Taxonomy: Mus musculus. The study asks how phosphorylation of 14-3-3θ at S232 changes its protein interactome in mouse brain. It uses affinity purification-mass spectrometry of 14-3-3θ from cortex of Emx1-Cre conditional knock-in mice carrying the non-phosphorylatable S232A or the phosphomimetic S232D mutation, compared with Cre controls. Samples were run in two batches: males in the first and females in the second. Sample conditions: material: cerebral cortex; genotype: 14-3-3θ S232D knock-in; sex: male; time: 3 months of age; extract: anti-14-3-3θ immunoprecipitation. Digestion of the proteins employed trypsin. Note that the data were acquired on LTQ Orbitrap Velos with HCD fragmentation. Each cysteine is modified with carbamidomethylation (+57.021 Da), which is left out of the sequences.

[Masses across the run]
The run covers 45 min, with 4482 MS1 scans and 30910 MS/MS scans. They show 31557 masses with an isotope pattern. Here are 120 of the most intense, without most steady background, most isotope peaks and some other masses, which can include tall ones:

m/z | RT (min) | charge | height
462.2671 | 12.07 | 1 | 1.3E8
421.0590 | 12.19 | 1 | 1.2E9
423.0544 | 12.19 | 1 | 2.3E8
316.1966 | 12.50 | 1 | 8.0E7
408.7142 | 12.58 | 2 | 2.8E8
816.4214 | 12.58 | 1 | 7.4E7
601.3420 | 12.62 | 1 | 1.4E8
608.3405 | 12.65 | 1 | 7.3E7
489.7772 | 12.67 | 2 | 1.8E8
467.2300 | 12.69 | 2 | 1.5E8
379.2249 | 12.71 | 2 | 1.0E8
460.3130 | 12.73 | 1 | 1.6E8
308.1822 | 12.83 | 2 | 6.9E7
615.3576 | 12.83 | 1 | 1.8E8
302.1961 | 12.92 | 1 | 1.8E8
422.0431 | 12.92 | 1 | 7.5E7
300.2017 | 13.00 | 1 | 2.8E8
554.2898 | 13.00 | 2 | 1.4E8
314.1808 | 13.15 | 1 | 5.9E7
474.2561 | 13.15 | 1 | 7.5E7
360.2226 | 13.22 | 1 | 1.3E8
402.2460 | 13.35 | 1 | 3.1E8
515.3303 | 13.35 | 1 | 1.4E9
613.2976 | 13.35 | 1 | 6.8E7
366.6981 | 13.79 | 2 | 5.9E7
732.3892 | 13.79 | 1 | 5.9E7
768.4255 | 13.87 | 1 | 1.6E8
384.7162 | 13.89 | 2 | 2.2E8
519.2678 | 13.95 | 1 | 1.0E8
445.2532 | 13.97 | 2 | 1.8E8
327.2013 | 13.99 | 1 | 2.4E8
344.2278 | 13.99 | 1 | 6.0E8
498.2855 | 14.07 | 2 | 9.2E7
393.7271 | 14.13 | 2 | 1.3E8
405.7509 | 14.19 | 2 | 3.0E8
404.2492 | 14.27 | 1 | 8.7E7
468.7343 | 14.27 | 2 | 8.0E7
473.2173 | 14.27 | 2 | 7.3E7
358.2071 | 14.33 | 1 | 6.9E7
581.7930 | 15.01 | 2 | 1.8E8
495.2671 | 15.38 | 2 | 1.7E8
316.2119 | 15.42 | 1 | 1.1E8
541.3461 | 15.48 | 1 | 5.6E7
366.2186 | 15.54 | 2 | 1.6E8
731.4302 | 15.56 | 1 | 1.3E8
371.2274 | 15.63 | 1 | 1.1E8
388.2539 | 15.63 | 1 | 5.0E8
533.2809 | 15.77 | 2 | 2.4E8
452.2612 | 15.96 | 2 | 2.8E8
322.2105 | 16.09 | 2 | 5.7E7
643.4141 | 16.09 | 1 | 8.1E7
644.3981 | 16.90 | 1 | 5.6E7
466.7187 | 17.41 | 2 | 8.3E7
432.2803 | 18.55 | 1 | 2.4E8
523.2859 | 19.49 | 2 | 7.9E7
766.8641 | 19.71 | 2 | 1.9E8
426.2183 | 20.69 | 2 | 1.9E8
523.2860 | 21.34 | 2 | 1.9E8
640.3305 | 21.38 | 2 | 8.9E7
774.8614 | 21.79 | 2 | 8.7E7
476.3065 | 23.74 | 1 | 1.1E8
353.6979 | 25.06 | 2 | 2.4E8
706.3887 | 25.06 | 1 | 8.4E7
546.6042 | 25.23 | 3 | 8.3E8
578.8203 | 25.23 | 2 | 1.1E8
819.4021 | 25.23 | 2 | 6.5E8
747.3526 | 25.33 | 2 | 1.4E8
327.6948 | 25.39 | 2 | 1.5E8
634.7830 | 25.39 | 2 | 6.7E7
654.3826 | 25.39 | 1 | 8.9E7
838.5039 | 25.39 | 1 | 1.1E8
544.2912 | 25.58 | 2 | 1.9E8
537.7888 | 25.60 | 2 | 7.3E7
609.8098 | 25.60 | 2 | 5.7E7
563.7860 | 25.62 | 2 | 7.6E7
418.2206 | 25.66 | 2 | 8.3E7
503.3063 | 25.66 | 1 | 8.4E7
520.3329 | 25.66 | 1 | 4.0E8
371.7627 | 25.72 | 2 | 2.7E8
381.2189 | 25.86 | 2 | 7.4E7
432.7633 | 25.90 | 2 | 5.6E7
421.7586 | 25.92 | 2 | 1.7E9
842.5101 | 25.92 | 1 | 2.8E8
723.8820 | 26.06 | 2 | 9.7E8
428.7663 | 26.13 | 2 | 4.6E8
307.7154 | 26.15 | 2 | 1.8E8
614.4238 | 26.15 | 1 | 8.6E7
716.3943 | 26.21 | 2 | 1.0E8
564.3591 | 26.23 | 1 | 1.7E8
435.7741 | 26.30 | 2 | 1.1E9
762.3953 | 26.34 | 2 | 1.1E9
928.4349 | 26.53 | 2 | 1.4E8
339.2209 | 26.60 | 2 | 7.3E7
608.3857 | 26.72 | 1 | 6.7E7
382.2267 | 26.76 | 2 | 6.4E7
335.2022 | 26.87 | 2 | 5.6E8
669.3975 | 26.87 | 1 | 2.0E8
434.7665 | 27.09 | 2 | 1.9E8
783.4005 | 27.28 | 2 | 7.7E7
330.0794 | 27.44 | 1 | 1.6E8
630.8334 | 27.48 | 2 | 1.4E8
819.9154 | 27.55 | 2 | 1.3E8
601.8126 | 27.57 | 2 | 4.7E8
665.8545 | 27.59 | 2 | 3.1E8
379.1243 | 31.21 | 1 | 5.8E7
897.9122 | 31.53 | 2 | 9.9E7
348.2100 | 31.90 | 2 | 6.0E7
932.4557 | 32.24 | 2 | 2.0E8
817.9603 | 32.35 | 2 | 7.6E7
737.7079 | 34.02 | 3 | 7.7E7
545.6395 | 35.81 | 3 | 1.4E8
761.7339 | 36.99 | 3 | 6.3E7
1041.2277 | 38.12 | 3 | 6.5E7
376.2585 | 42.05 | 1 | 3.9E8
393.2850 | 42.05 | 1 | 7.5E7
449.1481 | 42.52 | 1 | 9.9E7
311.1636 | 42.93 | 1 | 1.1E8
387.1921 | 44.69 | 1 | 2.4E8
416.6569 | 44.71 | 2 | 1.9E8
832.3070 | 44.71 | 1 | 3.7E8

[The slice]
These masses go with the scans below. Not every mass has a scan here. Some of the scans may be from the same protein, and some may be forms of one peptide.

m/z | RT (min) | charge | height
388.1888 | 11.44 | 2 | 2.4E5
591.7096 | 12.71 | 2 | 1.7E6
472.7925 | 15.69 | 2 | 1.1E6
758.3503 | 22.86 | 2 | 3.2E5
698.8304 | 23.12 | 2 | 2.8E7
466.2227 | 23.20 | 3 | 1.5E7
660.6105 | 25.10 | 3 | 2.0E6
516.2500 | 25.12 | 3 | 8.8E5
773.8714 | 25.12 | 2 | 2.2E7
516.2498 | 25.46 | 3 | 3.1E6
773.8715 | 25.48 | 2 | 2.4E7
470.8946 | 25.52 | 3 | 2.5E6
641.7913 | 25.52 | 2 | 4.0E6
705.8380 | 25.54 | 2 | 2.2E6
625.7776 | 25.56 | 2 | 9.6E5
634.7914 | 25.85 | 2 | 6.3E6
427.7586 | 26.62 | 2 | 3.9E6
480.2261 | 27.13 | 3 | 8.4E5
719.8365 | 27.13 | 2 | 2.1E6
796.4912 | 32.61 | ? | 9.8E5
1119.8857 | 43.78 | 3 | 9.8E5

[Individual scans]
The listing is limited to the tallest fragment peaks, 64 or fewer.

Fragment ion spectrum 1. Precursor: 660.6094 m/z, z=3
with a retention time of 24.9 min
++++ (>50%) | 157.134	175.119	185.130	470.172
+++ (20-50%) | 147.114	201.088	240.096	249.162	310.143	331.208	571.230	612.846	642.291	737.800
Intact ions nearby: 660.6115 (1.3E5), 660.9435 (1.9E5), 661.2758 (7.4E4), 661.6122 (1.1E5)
Best hit: LAEQAERYDDM(+15.99)ATCM(+31.99)K (confidence 0.35); alternatively none of these (confidence 0.65)
Fragment annotation: y1+ = 147.114, a2+ = 157.134, b2+ = 185.130, int(AE) = 201.088, y2+ = 310.143, y3+ = 470.172, y4+ = 571.230

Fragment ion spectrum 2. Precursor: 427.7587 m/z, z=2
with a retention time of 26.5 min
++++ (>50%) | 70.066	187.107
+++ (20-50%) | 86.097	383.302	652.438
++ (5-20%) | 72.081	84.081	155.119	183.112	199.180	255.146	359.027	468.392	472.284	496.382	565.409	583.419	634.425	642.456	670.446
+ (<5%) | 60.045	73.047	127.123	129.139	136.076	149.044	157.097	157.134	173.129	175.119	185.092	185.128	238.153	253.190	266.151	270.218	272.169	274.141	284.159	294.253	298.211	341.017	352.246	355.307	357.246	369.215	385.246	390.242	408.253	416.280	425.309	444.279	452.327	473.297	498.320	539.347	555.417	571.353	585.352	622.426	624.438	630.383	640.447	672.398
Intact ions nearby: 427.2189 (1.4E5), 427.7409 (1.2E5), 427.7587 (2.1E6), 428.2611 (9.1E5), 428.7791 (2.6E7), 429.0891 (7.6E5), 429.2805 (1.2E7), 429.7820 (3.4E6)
Best hit: VSVPLSPR (confidence 0.80); alternatively none of these (confidence 0.20)
Fragment annotation: S immonium = 60.045, P immonium = 70.066, V immonium = 72.081, L/I immonium = 86.097, int(SP-CO) = 157.097, y1+ = 175.119, int(SP) = 185.092, b2+ = 187.107, y2-NH3+ = 255.146, int(SVP-H2O) = 266.151, y2+ = 272.169, int(SVP) = 284.159, y7-H2O++ = 369.215, y4+ = 472.284

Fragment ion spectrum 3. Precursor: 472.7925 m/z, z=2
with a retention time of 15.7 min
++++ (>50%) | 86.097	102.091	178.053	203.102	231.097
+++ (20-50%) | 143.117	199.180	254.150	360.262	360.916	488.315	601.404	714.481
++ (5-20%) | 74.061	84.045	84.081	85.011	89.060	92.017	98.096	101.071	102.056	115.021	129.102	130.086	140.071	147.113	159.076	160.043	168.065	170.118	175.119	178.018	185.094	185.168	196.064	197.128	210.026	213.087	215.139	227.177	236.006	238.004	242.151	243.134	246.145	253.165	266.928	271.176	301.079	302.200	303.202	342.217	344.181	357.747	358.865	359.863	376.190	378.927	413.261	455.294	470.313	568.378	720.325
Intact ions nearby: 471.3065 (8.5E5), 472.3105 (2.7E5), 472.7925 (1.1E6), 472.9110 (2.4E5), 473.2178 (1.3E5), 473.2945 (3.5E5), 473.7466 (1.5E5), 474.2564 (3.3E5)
Best hit: TELIQK(+14.02)AK (confidence 0.85); alternatively none of these (confidence 0.15)
Fragment annotation: a1+ = 74.061, E-H2O immonium = 84.045, K-NH3 immonium = 84.081, L/I immonium = 86.097, Q immonium = 101.071, E immonium = 102.056, y1-H2O+ = 129.102, y1-NH3+ = 130.086, y1+ = 147.113, int(LI-CO) = 199.180, a2+ = 203.102, b2-H2O+ = 213.087, int(EL-CO) = 215.139, int(LI) = 227.177, b2+ = 231.097, int(IQ) = 242.151, int(EL) = 243.134, int(QK(+14.02)) = 271.176, b3+ = 344.181, y6++ = 357.747, y3+ = 360.262, y7-H2O++ = 413.261, int(IQK(+14.02)A) = 455.294, y4+ = 488.315, y5+ = 601.404, y6+ = 714.481

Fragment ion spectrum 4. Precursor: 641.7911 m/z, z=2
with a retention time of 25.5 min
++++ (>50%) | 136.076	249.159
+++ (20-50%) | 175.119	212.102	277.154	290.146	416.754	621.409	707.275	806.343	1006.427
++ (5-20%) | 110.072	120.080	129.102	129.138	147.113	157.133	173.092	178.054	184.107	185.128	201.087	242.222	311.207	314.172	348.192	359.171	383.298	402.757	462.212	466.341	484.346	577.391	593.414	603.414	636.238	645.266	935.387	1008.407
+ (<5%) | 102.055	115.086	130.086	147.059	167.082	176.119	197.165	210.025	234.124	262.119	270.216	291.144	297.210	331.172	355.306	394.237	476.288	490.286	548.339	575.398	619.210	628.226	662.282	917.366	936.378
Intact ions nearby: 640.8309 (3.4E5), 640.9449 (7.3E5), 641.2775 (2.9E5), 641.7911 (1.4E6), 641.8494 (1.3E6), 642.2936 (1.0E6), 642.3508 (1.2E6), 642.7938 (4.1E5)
Best hit: unknown

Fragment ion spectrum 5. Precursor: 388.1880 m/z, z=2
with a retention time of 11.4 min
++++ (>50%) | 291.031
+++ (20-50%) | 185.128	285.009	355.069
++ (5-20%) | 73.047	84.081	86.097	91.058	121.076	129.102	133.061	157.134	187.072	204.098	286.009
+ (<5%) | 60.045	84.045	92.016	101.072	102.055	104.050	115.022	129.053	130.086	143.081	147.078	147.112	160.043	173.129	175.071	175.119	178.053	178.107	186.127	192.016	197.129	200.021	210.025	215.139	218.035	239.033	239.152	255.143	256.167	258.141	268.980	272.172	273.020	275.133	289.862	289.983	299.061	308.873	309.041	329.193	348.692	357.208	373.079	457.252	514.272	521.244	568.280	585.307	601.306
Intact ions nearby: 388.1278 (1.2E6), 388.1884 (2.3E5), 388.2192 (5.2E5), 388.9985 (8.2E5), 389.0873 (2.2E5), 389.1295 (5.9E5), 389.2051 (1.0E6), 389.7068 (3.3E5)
Best hit: SSSGGQPR (confidence 0.90)
Fragment annotation: a1+ = 60.045, Q-NH3 immonium = 84.045, Q immonium = 101.072, a2+ = 147.078, b2+ = 175.071, y1+ = 175.119, y2-NH3+ = 255.143, y2+ = 272.172, y4+ = 457.252, y5+ = 514.272, y6+ = 601.306

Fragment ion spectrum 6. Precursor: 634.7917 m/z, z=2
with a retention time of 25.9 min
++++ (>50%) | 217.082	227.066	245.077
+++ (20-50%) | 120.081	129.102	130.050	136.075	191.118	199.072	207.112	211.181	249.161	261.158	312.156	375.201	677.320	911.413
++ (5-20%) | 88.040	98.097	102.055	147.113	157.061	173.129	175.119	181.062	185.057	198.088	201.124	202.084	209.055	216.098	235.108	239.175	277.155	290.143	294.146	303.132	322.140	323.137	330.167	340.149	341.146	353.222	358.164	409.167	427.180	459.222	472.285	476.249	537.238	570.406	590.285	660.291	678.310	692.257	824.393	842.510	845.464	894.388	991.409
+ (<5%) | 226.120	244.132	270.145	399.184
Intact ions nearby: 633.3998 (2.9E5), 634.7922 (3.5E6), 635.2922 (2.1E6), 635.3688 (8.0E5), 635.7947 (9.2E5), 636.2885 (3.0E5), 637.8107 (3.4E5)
Best hit: (+42.01)-DSLSFSNTNNK (confidence 0.90)
Fragment annotation: D immonium = 88.040, F immonium = 120.081, y1-H2O+ = 129.102, a1+ = 130.050, y1+ = 147.113, int(SL-CO) = 173.129, int(NT-H2O) = 198.088, int(SL) = 201.124, int(SN) = 202.084, int(SF-CO) = 207.112, int(NT) = 216.098, a2+ = 217.082, b2-H2O+ = 227.066, int(SF) = 235.108, y2-NH3+ = 244.132, b2+ = 245.077, y2+ = 261.158, int(SNT) = 303.132, int(SFS) = 322.140, a3+ = 330.167, b3-H2O+ = 340.149, b3+ = 358.164, y3+ = 375.201, b4-H2O+ = 427.180, y4-NH3+ = 459.222, y4+ = 476.249, y5+ = 590.285, y6-NH3+ = 660.291, y6+ = 677.320, y7+ = 824.393, b8+ = 894.388, y8+ = 911.413, b9-NH3+ = 991.409

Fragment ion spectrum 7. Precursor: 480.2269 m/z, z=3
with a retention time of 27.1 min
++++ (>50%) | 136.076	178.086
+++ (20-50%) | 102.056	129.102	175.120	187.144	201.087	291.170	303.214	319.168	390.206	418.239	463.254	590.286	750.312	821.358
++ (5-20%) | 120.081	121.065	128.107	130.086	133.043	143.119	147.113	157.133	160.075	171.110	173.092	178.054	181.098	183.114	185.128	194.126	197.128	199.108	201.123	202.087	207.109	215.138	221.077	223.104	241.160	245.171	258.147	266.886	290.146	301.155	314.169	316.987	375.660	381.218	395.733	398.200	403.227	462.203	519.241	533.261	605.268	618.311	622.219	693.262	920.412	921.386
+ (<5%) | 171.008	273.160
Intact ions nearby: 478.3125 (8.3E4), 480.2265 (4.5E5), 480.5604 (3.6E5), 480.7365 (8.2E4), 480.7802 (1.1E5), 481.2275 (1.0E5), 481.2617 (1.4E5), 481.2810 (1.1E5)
Best hit: (+42.01)-YLAEVACGDDRK (confidence 0.90)
Fragment annotation: E immonium = 102.056, y1-H2O+ = 129.102, y1-NH3+ = 130.086, C(cam) immonium = 133.043, Y immonium = 136.076, y1+ = 147.113, int(LA-CO) = 157.133, int(AE-CO) = 173.092, a1+ = 178.086, int(LA) = 185.128, int(AE) = 201.087, a2+ = 291.170, b2-H2O+ = 301.155, y2+ = 303.214, int(LAE) = 314.169, b2+ = 319.168, y6++ = 375.660, b3+ = 390.206, y3+ = 418.239, b4+ = 519.241, y4+ = 533.261, y5+ = 590.286, b5+ = 618.311, y6+ = 750.312, y7+ = 821.358, y8+ = 920.412

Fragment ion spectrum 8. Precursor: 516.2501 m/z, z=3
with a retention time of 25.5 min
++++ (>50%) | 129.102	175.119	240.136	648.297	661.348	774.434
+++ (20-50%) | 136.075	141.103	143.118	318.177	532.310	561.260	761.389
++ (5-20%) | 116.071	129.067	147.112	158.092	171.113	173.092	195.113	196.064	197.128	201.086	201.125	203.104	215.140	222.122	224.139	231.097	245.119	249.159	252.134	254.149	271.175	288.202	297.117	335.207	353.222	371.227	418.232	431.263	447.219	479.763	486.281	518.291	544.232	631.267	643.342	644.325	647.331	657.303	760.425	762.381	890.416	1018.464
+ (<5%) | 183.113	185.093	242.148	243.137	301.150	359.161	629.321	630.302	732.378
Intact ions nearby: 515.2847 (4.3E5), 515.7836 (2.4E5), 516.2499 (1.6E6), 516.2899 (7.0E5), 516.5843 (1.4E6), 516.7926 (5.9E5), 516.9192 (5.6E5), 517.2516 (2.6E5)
Best hit: AVTEQGAELSNEE(+14.02)R (confidence 0.90)
Fragment annotation: a2+ = 143.118, y1-NH3+ = 158.092, b2+ = 171.113, y1+ = 175.119, b3-H2O+ = 254.149, y2-NH3+ = 301.150, y2+ = 318.177, y3+ = 447.219, y4-NH3+ = 544.232, y4+ = 561.260, y5-NH3+ = 631.267, y5+ = 648.297, y6+ = 761.389, y7+ = 890.416, y9+ = 1018.464

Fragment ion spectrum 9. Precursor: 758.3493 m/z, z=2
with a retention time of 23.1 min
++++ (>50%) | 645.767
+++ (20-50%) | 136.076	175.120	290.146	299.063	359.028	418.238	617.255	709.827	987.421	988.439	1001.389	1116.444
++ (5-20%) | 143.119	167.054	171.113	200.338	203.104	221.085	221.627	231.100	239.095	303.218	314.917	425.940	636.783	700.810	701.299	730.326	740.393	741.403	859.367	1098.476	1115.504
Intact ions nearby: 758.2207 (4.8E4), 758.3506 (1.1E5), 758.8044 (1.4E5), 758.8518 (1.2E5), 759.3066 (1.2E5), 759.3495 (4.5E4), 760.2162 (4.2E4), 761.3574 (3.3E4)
Compared with scan 8, the neutral mass is about 31.04 Da lighter. The peaks in common include that scan's b2+ and y1+. Moved by the same mass: that scan's y5+ to 617.255, y7+ to 859.367, y9+ to 987.421.
Best hit: AVTEQGAELSN(-17.03)EER (confidence 0.70); alternatively none of these (confidence 0.30)
Fragment annotation: a2+ = 143.119, b2+ = 171.113, y1+ = 175.120, y5+ = 617.255, y6+ = 730.326, y7+ = 859.367, y9+ = 987.421, y10-NH3+ = 1098.476, y10+ = 1115.504

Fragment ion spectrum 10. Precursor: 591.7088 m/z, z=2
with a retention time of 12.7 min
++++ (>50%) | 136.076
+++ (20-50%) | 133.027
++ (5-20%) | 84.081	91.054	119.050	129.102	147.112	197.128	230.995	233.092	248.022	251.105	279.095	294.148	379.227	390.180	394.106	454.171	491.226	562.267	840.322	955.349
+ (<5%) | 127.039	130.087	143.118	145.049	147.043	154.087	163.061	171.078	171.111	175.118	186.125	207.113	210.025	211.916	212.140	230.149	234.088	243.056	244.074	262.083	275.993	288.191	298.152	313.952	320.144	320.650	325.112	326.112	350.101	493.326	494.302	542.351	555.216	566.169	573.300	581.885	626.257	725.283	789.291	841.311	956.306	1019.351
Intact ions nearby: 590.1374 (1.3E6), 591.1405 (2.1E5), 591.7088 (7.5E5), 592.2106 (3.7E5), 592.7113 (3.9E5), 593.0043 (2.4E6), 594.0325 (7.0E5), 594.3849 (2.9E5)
Best hit: YDDM(+31.99)ATCM(+15.99)K (confidence 0.75); alternatively none of these (confidence 0.25)
Fragment annotation: K-NH3 immonium = 84.081, y1-H2O+ = 129.102, y1-NH3+ = 130.087, Y immonium = 136.076, y1+ = 147.112, y2-CH4SO+ = 230.149, a2+ = 251.105, b2+ = 279.095, y2+ = 294.148, int(DM(+31.99)A) = 350.101, y3-CH4SO+ = 390.180, y3+ = 454.171, y4-CH4SO+ = 491.226, y4+ = 555.216, y5+ = 626.257, y6+ = 789.291, y7-CH4SO+ = 840.322, y8-CH4SO+ = 955.349, y8+ = 1019.351

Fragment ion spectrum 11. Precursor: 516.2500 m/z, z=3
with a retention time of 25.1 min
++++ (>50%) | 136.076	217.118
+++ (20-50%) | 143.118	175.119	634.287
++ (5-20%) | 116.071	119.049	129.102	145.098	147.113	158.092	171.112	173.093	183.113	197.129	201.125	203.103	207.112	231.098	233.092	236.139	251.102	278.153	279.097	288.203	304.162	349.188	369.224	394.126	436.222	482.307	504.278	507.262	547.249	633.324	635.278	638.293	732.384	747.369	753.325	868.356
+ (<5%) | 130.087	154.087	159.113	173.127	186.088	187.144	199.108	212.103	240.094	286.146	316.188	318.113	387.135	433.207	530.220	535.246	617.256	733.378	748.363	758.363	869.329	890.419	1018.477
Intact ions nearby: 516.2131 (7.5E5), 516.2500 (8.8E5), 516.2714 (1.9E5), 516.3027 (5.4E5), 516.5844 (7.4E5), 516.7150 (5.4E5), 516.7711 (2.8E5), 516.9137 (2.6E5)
Same precursor as scan 8 and at about the same time. A modification may sit on another residue here, which would move the fragments between the two sites. Recurring here: that scan's b2+, y1+, y7+ and y9+.
Best hit: AVTEQGAE(+14.02)LSNEER (confidence 0.90)
Fragment annotation: a2+ = 143.118, y1-NH3+ = 158.092, b2+ = 171.112, y1+ = 175.119, y2-H2O+ = 286.146, y2+ = 304.162, y3+ = 433.207, y4-NH3+ = 530.220, y4+ = 547.249, y5-NH3+ = 617.256, y5+ = 634.287, y11++ = 638.293, y6+ = 747.369, y7+ = 890.419, y9+ = 1018.477

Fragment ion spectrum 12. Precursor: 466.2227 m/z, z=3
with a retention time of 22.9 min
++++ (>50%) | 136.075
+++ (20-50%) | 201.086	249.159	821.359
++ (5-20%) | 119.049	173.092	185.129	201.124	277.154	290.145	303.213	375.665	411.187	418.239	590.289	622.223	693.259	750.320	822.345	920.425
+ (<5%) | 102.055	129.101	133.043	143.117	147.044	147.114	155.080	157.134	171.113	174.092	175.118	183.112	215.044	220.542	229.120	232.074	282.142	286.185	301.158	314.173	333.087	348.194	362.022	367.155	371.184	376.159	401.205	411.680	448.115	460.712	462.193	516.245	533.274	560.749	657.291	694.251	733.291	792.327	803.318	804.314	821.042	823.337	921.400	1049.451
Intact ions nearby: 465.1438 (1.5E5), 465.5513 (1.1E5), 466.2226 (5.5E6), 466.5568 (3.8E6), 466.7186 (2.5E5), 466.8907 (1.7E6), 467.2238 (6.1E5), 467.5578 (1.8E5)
Relative to scan 7, the neutral mass is about 42.01 Da lighter. Recurring here: scan 7's y2+, y3+, y4+, y5+, y6+, y6++, y7+ and y8+. Shifted by that mass: scan 7's b2+ to 277.154, b3+ to 348.194.
Best hit: YLAEVACGDDRK (confidence 0.99)
Fragment annotation: E immonium = 102.055, y1-H2O+ = 129.101, C(cam) immonium = 133.043, Y immonium = 136.075, int(VA-CO) = 143.117, y1+ = 147.114, int(LA-CO) = 157.134, int(VA) = 171.113, int(AE-CO) = 173.092, int(LA) = 185.129, int(AE) = 201.086, int(EV-CO) = 201.124, int(EV) = 229.120, int(AC) = 232.074, a2+ = 249.159, b2+ = 277.154, y2-NH3+ = 286.185, y2+ = 303.213, int(LAE) = 314.173, int(CGD) = 333.087, b3+ = 348.194, y6-NH3++ = 367.155, y6++ = 375.665, y7++ = 411.187, y3+ = 418.239, int(CGDD) = 448.115, y8++ = 460.712, y4-NH3+ = 516.245, y4+ = 533.274, y10++ = 560.749, y5+ = 590.289, y6-NH3+ = 733.291, y6+ = 750.320, y7+ = 821.359, y8+ = 920.425, y9+ = 1049.451

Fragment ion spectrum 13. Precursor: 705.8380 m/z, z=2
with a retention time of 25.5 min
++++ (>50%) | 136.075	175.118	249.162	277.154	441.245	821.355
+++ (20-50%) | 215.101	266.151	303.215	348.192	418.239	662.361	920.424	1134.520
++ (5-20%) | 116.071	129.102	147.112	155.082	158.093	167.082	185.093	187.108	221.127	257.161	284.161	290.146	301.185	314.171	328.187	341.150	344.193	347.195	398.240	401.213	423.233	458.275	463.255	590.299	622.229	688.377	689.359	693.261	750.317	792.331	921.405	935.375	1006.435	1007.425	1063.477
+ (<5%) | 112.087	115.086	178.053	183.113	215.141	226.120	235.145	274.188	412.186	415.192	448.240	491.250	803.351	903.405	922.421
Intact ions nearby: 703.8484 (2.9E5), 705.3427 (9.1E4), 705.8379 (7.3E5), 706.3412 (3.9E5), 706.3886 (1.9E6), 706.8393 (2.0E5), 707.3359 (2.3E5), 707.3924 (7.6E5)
Relative to scan 12, this peptide measures about 14.02 Da heavier. The peaks in common include that scan's b2+, b3+, y1+, y2+, y3+, y6+, y7+ and y8+. Shifted by that mass: scan 12's y9+ to 1063.477.
Best hit: YLAE(+14.02)VACGDDRK (confidence 0.90)
Fragment annotation: R-NH3 immonium = 112.087, y1-H2O+ = 129.102, Y immonium = 136.075, y1+ = 147.112, int(AE(+14.02)-CO) = 187.108, int(AE(+14.02)) = 215.101, a2+ = 249.162, b2+ = 277.154, y2+ = 303.215, int(AE(+14.02)V) = 314.171, int(LAE(+14.02)) = 328.187, b3+ = 348.192, y3-NH3+ = 401.213, y3+ = 418.239, a4+ = 463.255, b4+ = 491.250, y6+ = 750.317, y7-H2O+ = 803.351, y7+ = 821.355, y8-NH3+ = 903.405, y8+ = 920.424, y9+ = 1063.477, y10+ = 1134.520

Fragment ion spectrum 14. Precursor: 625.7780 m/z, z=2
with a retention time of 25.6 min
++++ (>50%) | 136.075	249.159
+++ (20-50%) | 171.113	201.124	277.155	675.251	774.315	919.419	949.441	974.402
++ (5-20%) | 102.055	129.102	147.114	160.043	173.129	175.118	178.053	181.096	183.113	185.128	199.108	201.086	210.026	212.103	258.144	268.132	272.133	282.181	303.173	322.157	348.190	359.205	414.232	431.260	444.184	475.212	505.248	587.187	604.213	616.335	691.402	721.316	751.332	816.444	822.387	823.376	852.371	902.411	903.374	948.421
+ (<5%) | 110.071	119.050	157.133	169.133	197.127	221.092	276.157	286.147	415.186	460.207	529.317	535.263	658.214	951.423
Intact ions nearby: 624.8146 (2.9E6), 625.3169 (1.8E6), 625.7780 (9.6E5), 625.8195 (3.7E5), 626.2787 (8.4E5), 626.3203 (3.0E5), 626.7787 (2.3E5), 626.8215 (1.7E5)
Against scan 12, the neutral mass is about 146.10 Da lighter. Recurring here: scan 12's b2+ and b3+. Shifted by that mass: scan 12's y3+ to 272.133 (y2+ here), y5+ to 444.184 (y4+ here), y6+ to 604.213 (y5+ here), y7+ to 675.251 (y6+ here), y8+ to 774.315 (y7+ here).
Best hit: YLAEVACGDD(-18.01)R (confidence 0.85); alternatively none of these (confidence 0.15)
Fragment annotation: E immonium = 102.055, Y immonium = 136.075, int(LA-CO) = 157.133, int(VA) = 171.113, y1+ = 175.118, int(LA) = 185.128, int(AE) = 201.086, a2+ = 249.159, y2+ = 272.133, b2+ = 277.155, b3+ = 348.190, y4+ = 444.184, y5-NH3+ = 587.187, y5+ = 604.213, y6-NH3+ = 658.214, y6+ = 675.251, y7+ = 774.315, y8+ = 903.374, y9+ = 974.402

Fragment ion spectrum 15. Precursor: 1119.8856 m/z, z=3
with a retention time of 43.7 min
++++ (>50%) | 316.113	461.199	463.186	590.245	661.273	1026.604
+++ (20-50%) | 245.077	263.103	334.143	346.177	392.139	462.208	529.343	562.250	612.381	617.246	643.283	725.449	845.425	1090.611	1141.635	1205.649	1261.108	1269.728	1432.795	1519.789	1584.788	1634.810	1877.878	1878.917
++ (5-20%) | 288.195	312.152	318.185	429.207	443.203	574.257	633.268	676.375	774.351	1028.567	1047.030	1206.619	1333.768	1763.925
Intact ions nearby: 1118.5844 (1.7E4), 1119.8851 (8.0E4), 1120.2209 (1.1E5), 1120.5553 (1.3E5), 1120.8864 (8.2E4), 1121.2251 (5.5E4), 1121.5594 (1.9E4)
Best hit: (+26.02)-TAFDEAIAELDTLNEDSYKDSTLIM(+15.99)QLLR (confidence 0.40); alternatively none of these (confidence 0.60)
Fragment annotation: int(DEA) = 316.113, a3+ = 318.185, b3+ = 346.177, b4+ = 461.199, y4+ = 529.343, a5+ = 562.250, b5+ = 590.245, y5-CH4SO+ = 612.381, b6-H2O+ = 643.283, b6+ = 661.273, y5+ = 676.375, b7+ = 774.351, y9+ = 1090.611, y10+ = 1205.649, y11+ = 1333.768

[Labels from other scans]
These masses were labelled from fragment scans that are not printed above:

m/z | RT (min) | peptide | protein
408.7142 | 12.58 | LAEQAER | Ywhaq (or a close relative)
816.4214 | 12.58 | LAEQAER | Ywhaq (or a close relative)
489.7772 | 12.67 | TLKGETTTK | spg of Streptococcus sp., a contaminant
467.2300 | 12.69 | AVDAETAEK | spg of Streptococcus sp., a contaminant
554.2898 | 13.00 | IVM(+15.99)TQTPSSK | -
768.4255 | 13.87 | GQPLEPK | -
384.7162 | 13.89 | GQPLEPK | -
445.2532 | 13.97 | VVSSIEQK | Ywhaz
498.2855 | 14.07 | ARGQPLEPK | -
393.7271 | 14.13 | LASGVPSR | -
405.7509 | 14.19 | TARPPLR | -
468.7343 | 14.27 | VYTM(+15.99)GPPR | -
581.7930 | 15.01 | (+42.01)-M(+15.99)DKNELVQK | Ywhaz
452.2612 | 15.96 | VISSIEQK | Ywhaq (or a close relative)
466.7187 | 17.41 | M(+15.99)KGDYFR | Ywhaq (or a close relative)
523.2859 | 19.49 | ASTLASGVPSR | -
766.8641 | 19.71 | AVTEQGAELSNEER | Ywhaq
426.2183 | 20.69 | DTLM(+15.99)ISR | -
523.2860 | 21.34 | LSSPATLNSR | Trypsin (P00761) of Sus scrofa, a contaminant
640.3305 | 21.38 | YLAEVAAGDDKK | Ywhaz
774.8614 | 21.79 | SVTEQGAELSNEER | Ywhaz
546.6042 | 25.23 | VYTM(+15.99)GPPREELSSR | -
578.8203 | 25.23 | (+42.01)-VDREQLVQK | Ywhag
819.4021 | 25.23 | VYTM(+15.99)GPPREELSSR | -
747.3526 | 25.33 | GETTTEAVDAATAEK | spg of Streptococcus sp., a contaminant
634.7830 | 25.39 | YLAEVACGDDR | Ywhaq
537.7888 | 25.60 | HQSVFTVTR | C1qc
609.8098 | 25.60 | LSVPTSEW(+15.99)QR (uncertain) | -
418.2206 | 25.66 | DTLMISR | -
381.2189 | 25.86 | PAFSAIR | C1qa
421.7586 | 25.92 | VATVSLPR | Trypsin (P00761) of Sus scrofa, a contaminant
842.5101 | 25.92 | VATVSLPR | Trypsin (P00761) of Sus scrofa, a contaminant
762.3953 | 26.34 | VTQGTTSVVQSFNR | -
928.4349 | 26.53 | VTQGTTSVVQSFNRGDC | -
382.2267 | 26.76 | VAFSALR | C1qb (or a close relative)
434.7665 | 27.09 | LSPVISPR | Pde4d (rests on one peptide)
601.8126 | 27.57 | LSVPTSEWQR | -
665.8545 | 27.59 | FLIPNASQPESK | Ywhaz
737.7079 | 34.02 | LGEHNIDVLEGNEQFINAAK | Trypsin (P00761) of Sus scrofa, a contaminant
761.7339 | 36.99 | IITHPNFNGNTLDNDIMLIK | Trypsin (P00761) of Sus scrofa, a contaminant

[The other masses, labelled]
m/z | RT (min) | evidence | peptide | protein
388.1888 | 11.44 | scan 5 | SSSGGQPR | C1qa
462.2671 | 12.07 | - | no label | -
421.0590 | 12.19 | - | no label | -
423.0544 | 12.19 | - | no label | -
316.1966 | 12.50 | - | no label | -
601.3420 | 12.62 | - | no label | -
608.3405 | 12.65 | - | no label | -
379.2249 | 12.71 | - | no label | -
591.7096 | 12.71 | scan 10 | YDDM(+31.99)ATCM(+15.99)K (uncertain) | Ywhaq, if the peptide is right
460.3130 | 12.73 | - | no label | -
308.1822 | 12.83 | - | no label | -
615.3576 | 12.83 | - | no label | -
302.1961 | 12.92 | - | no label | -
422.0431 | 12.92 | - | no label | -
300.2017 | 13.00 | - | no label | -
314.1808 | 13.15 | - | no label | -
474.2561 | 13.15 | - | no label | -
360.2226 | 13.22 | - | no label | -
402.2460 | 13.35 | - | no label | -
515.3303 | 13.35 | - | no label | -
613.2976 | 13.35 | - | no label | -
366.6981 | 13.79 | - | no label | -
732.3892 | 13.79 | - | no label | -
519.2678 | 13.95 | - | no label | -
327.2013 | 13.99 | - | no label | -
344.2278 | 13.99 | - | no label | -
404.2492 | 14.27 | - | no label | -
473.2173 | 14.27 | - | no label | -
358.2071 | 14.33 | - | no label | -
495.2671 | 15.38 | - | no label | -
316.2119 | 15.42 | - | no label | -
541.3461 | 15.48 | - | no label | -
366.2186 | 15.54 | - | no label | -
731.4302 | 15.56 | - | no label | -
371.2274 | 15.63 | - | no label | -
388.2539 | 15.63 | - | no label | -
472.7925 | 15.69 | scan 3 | TELIQK(+14.02)AK | Ywhaq
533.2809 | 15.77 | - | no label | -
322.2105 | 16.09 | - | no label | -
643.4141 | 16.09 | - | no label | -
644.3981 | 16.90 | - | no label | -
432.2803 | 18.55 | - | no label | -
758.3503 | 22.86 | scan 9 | AVTEQGAELSN(-17.03)EER (uncertain) | Ywhaq, if the peptide is right
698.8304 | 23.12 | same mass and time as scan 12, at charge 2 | YLAEVACGDDRK | Ywhaq
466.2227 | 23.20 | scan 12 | YLAEVACGDDRK | Ywhaq
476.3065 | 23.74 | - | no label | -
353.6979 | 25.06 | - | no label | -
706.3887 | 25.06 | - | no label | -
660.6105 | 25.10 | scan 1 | LAEQAERYDDM(+15.99)ATCM(+31.99)K (only a guess) | Ywhaq, if the peptide is right
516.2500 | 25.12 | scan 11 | AVTEQGAE(+14.02)LSNEER | Ywhaq
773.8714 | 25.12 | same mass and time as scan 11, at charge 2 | AVTEQGAE(+14.02)LSNEER | Ywhaq
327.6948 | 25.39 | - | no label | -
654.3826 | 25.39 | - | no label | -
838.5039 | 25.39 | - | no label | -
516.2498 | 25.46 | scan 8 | AVTEQGAELSNEE(+14.02)R | Ywhaq
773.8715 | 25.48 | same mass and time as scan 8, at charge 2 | AVTEQGAELSNEE(+14.02)R | Ywhaq
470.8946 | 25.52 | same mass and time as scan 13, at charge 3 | YLAE(+14.02)VACGDDRK | Ywhaq
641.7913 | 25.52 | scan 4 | no label | -
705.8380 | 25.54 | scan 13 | YLAE(+14.02)VACGDDRK | Ywhaq
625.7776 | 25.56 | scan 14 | YLAEVACGDD(-18.01)R | Ywhaq
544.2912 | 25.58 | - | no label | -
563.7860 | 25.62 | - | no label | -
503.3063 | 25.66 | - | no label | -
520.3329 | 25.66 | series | probably a PEG-type polymer or detergent, one of a series 44.026 Da apart in neutral mass | -
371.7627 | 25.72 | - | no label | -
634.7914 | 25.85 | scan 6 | (+42.01)-DSLSFSNTNNK | C1qa
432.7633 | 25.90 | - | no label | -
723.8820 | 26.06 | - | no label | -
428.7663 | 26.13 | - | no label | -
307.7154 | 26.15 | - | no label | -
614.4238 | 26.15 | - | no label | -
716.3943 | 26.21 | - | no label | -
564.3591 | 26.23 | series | probably a PEG-type polymer or detergent, one of a series 44.026 Da apart in neutral mass | -
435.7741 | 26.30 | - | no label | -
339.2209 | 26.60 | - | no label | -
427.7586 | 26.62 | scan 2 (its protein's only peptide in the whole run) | VSVPLSPR (uncertain) | Dlk2, if the peptide is right (rests on one peptide)
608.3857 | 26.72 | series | probably a PEG-type polymer or detergent, one of a series 44.026 Da apart in neutral mass | -
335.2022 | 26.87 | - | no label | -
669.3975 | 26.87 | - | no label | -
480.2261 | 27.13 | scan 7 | (+42.01)-YLAEVACGDDRK | Ywhaq
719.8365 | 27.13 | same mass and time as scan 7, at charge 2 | (+42.01)-YLAEVACGDDRK | Ywhaq
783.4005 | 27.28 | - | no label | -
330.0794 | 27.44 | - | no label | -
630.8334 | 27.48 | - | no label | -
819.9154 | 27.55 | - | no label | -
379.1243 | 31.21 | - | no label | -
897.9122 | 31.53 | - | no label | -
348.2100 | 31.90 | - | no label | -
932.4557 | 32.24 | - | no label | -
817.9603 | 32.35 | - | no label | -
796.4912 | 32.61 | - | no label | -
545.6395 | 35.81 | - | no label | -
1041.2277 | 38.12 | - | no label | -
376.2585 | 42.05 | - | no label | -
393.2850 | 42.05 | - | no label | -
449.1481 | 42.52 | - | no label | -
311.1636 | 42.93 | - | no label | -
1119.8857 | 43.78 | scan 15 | (+26.02)-TAFDEAIAELDTLNEDSYKDSTLIM(+15.99)QLLR (only a guess) | Ywhaq, if the peptide is right
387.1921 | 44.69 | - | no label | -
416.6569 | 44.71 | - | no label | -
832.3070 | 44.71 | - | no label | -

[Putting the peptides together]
- Scans 3, 7, 8, 11, 12, 13 and 14: 4 peptides of 14-3-3 protein theta (Ywhaq, P68254). These scans cover residues 4-11, 28-41 and 128-139 of its 245 residues. Scans 1, 9, 10 and 15 may belong here too.
- Scans 5 and 6: 2 peptides of Complement C1q subcomponent subunit A (C1qa, P98086). These scans cover residues 177-195 of its 245 residues.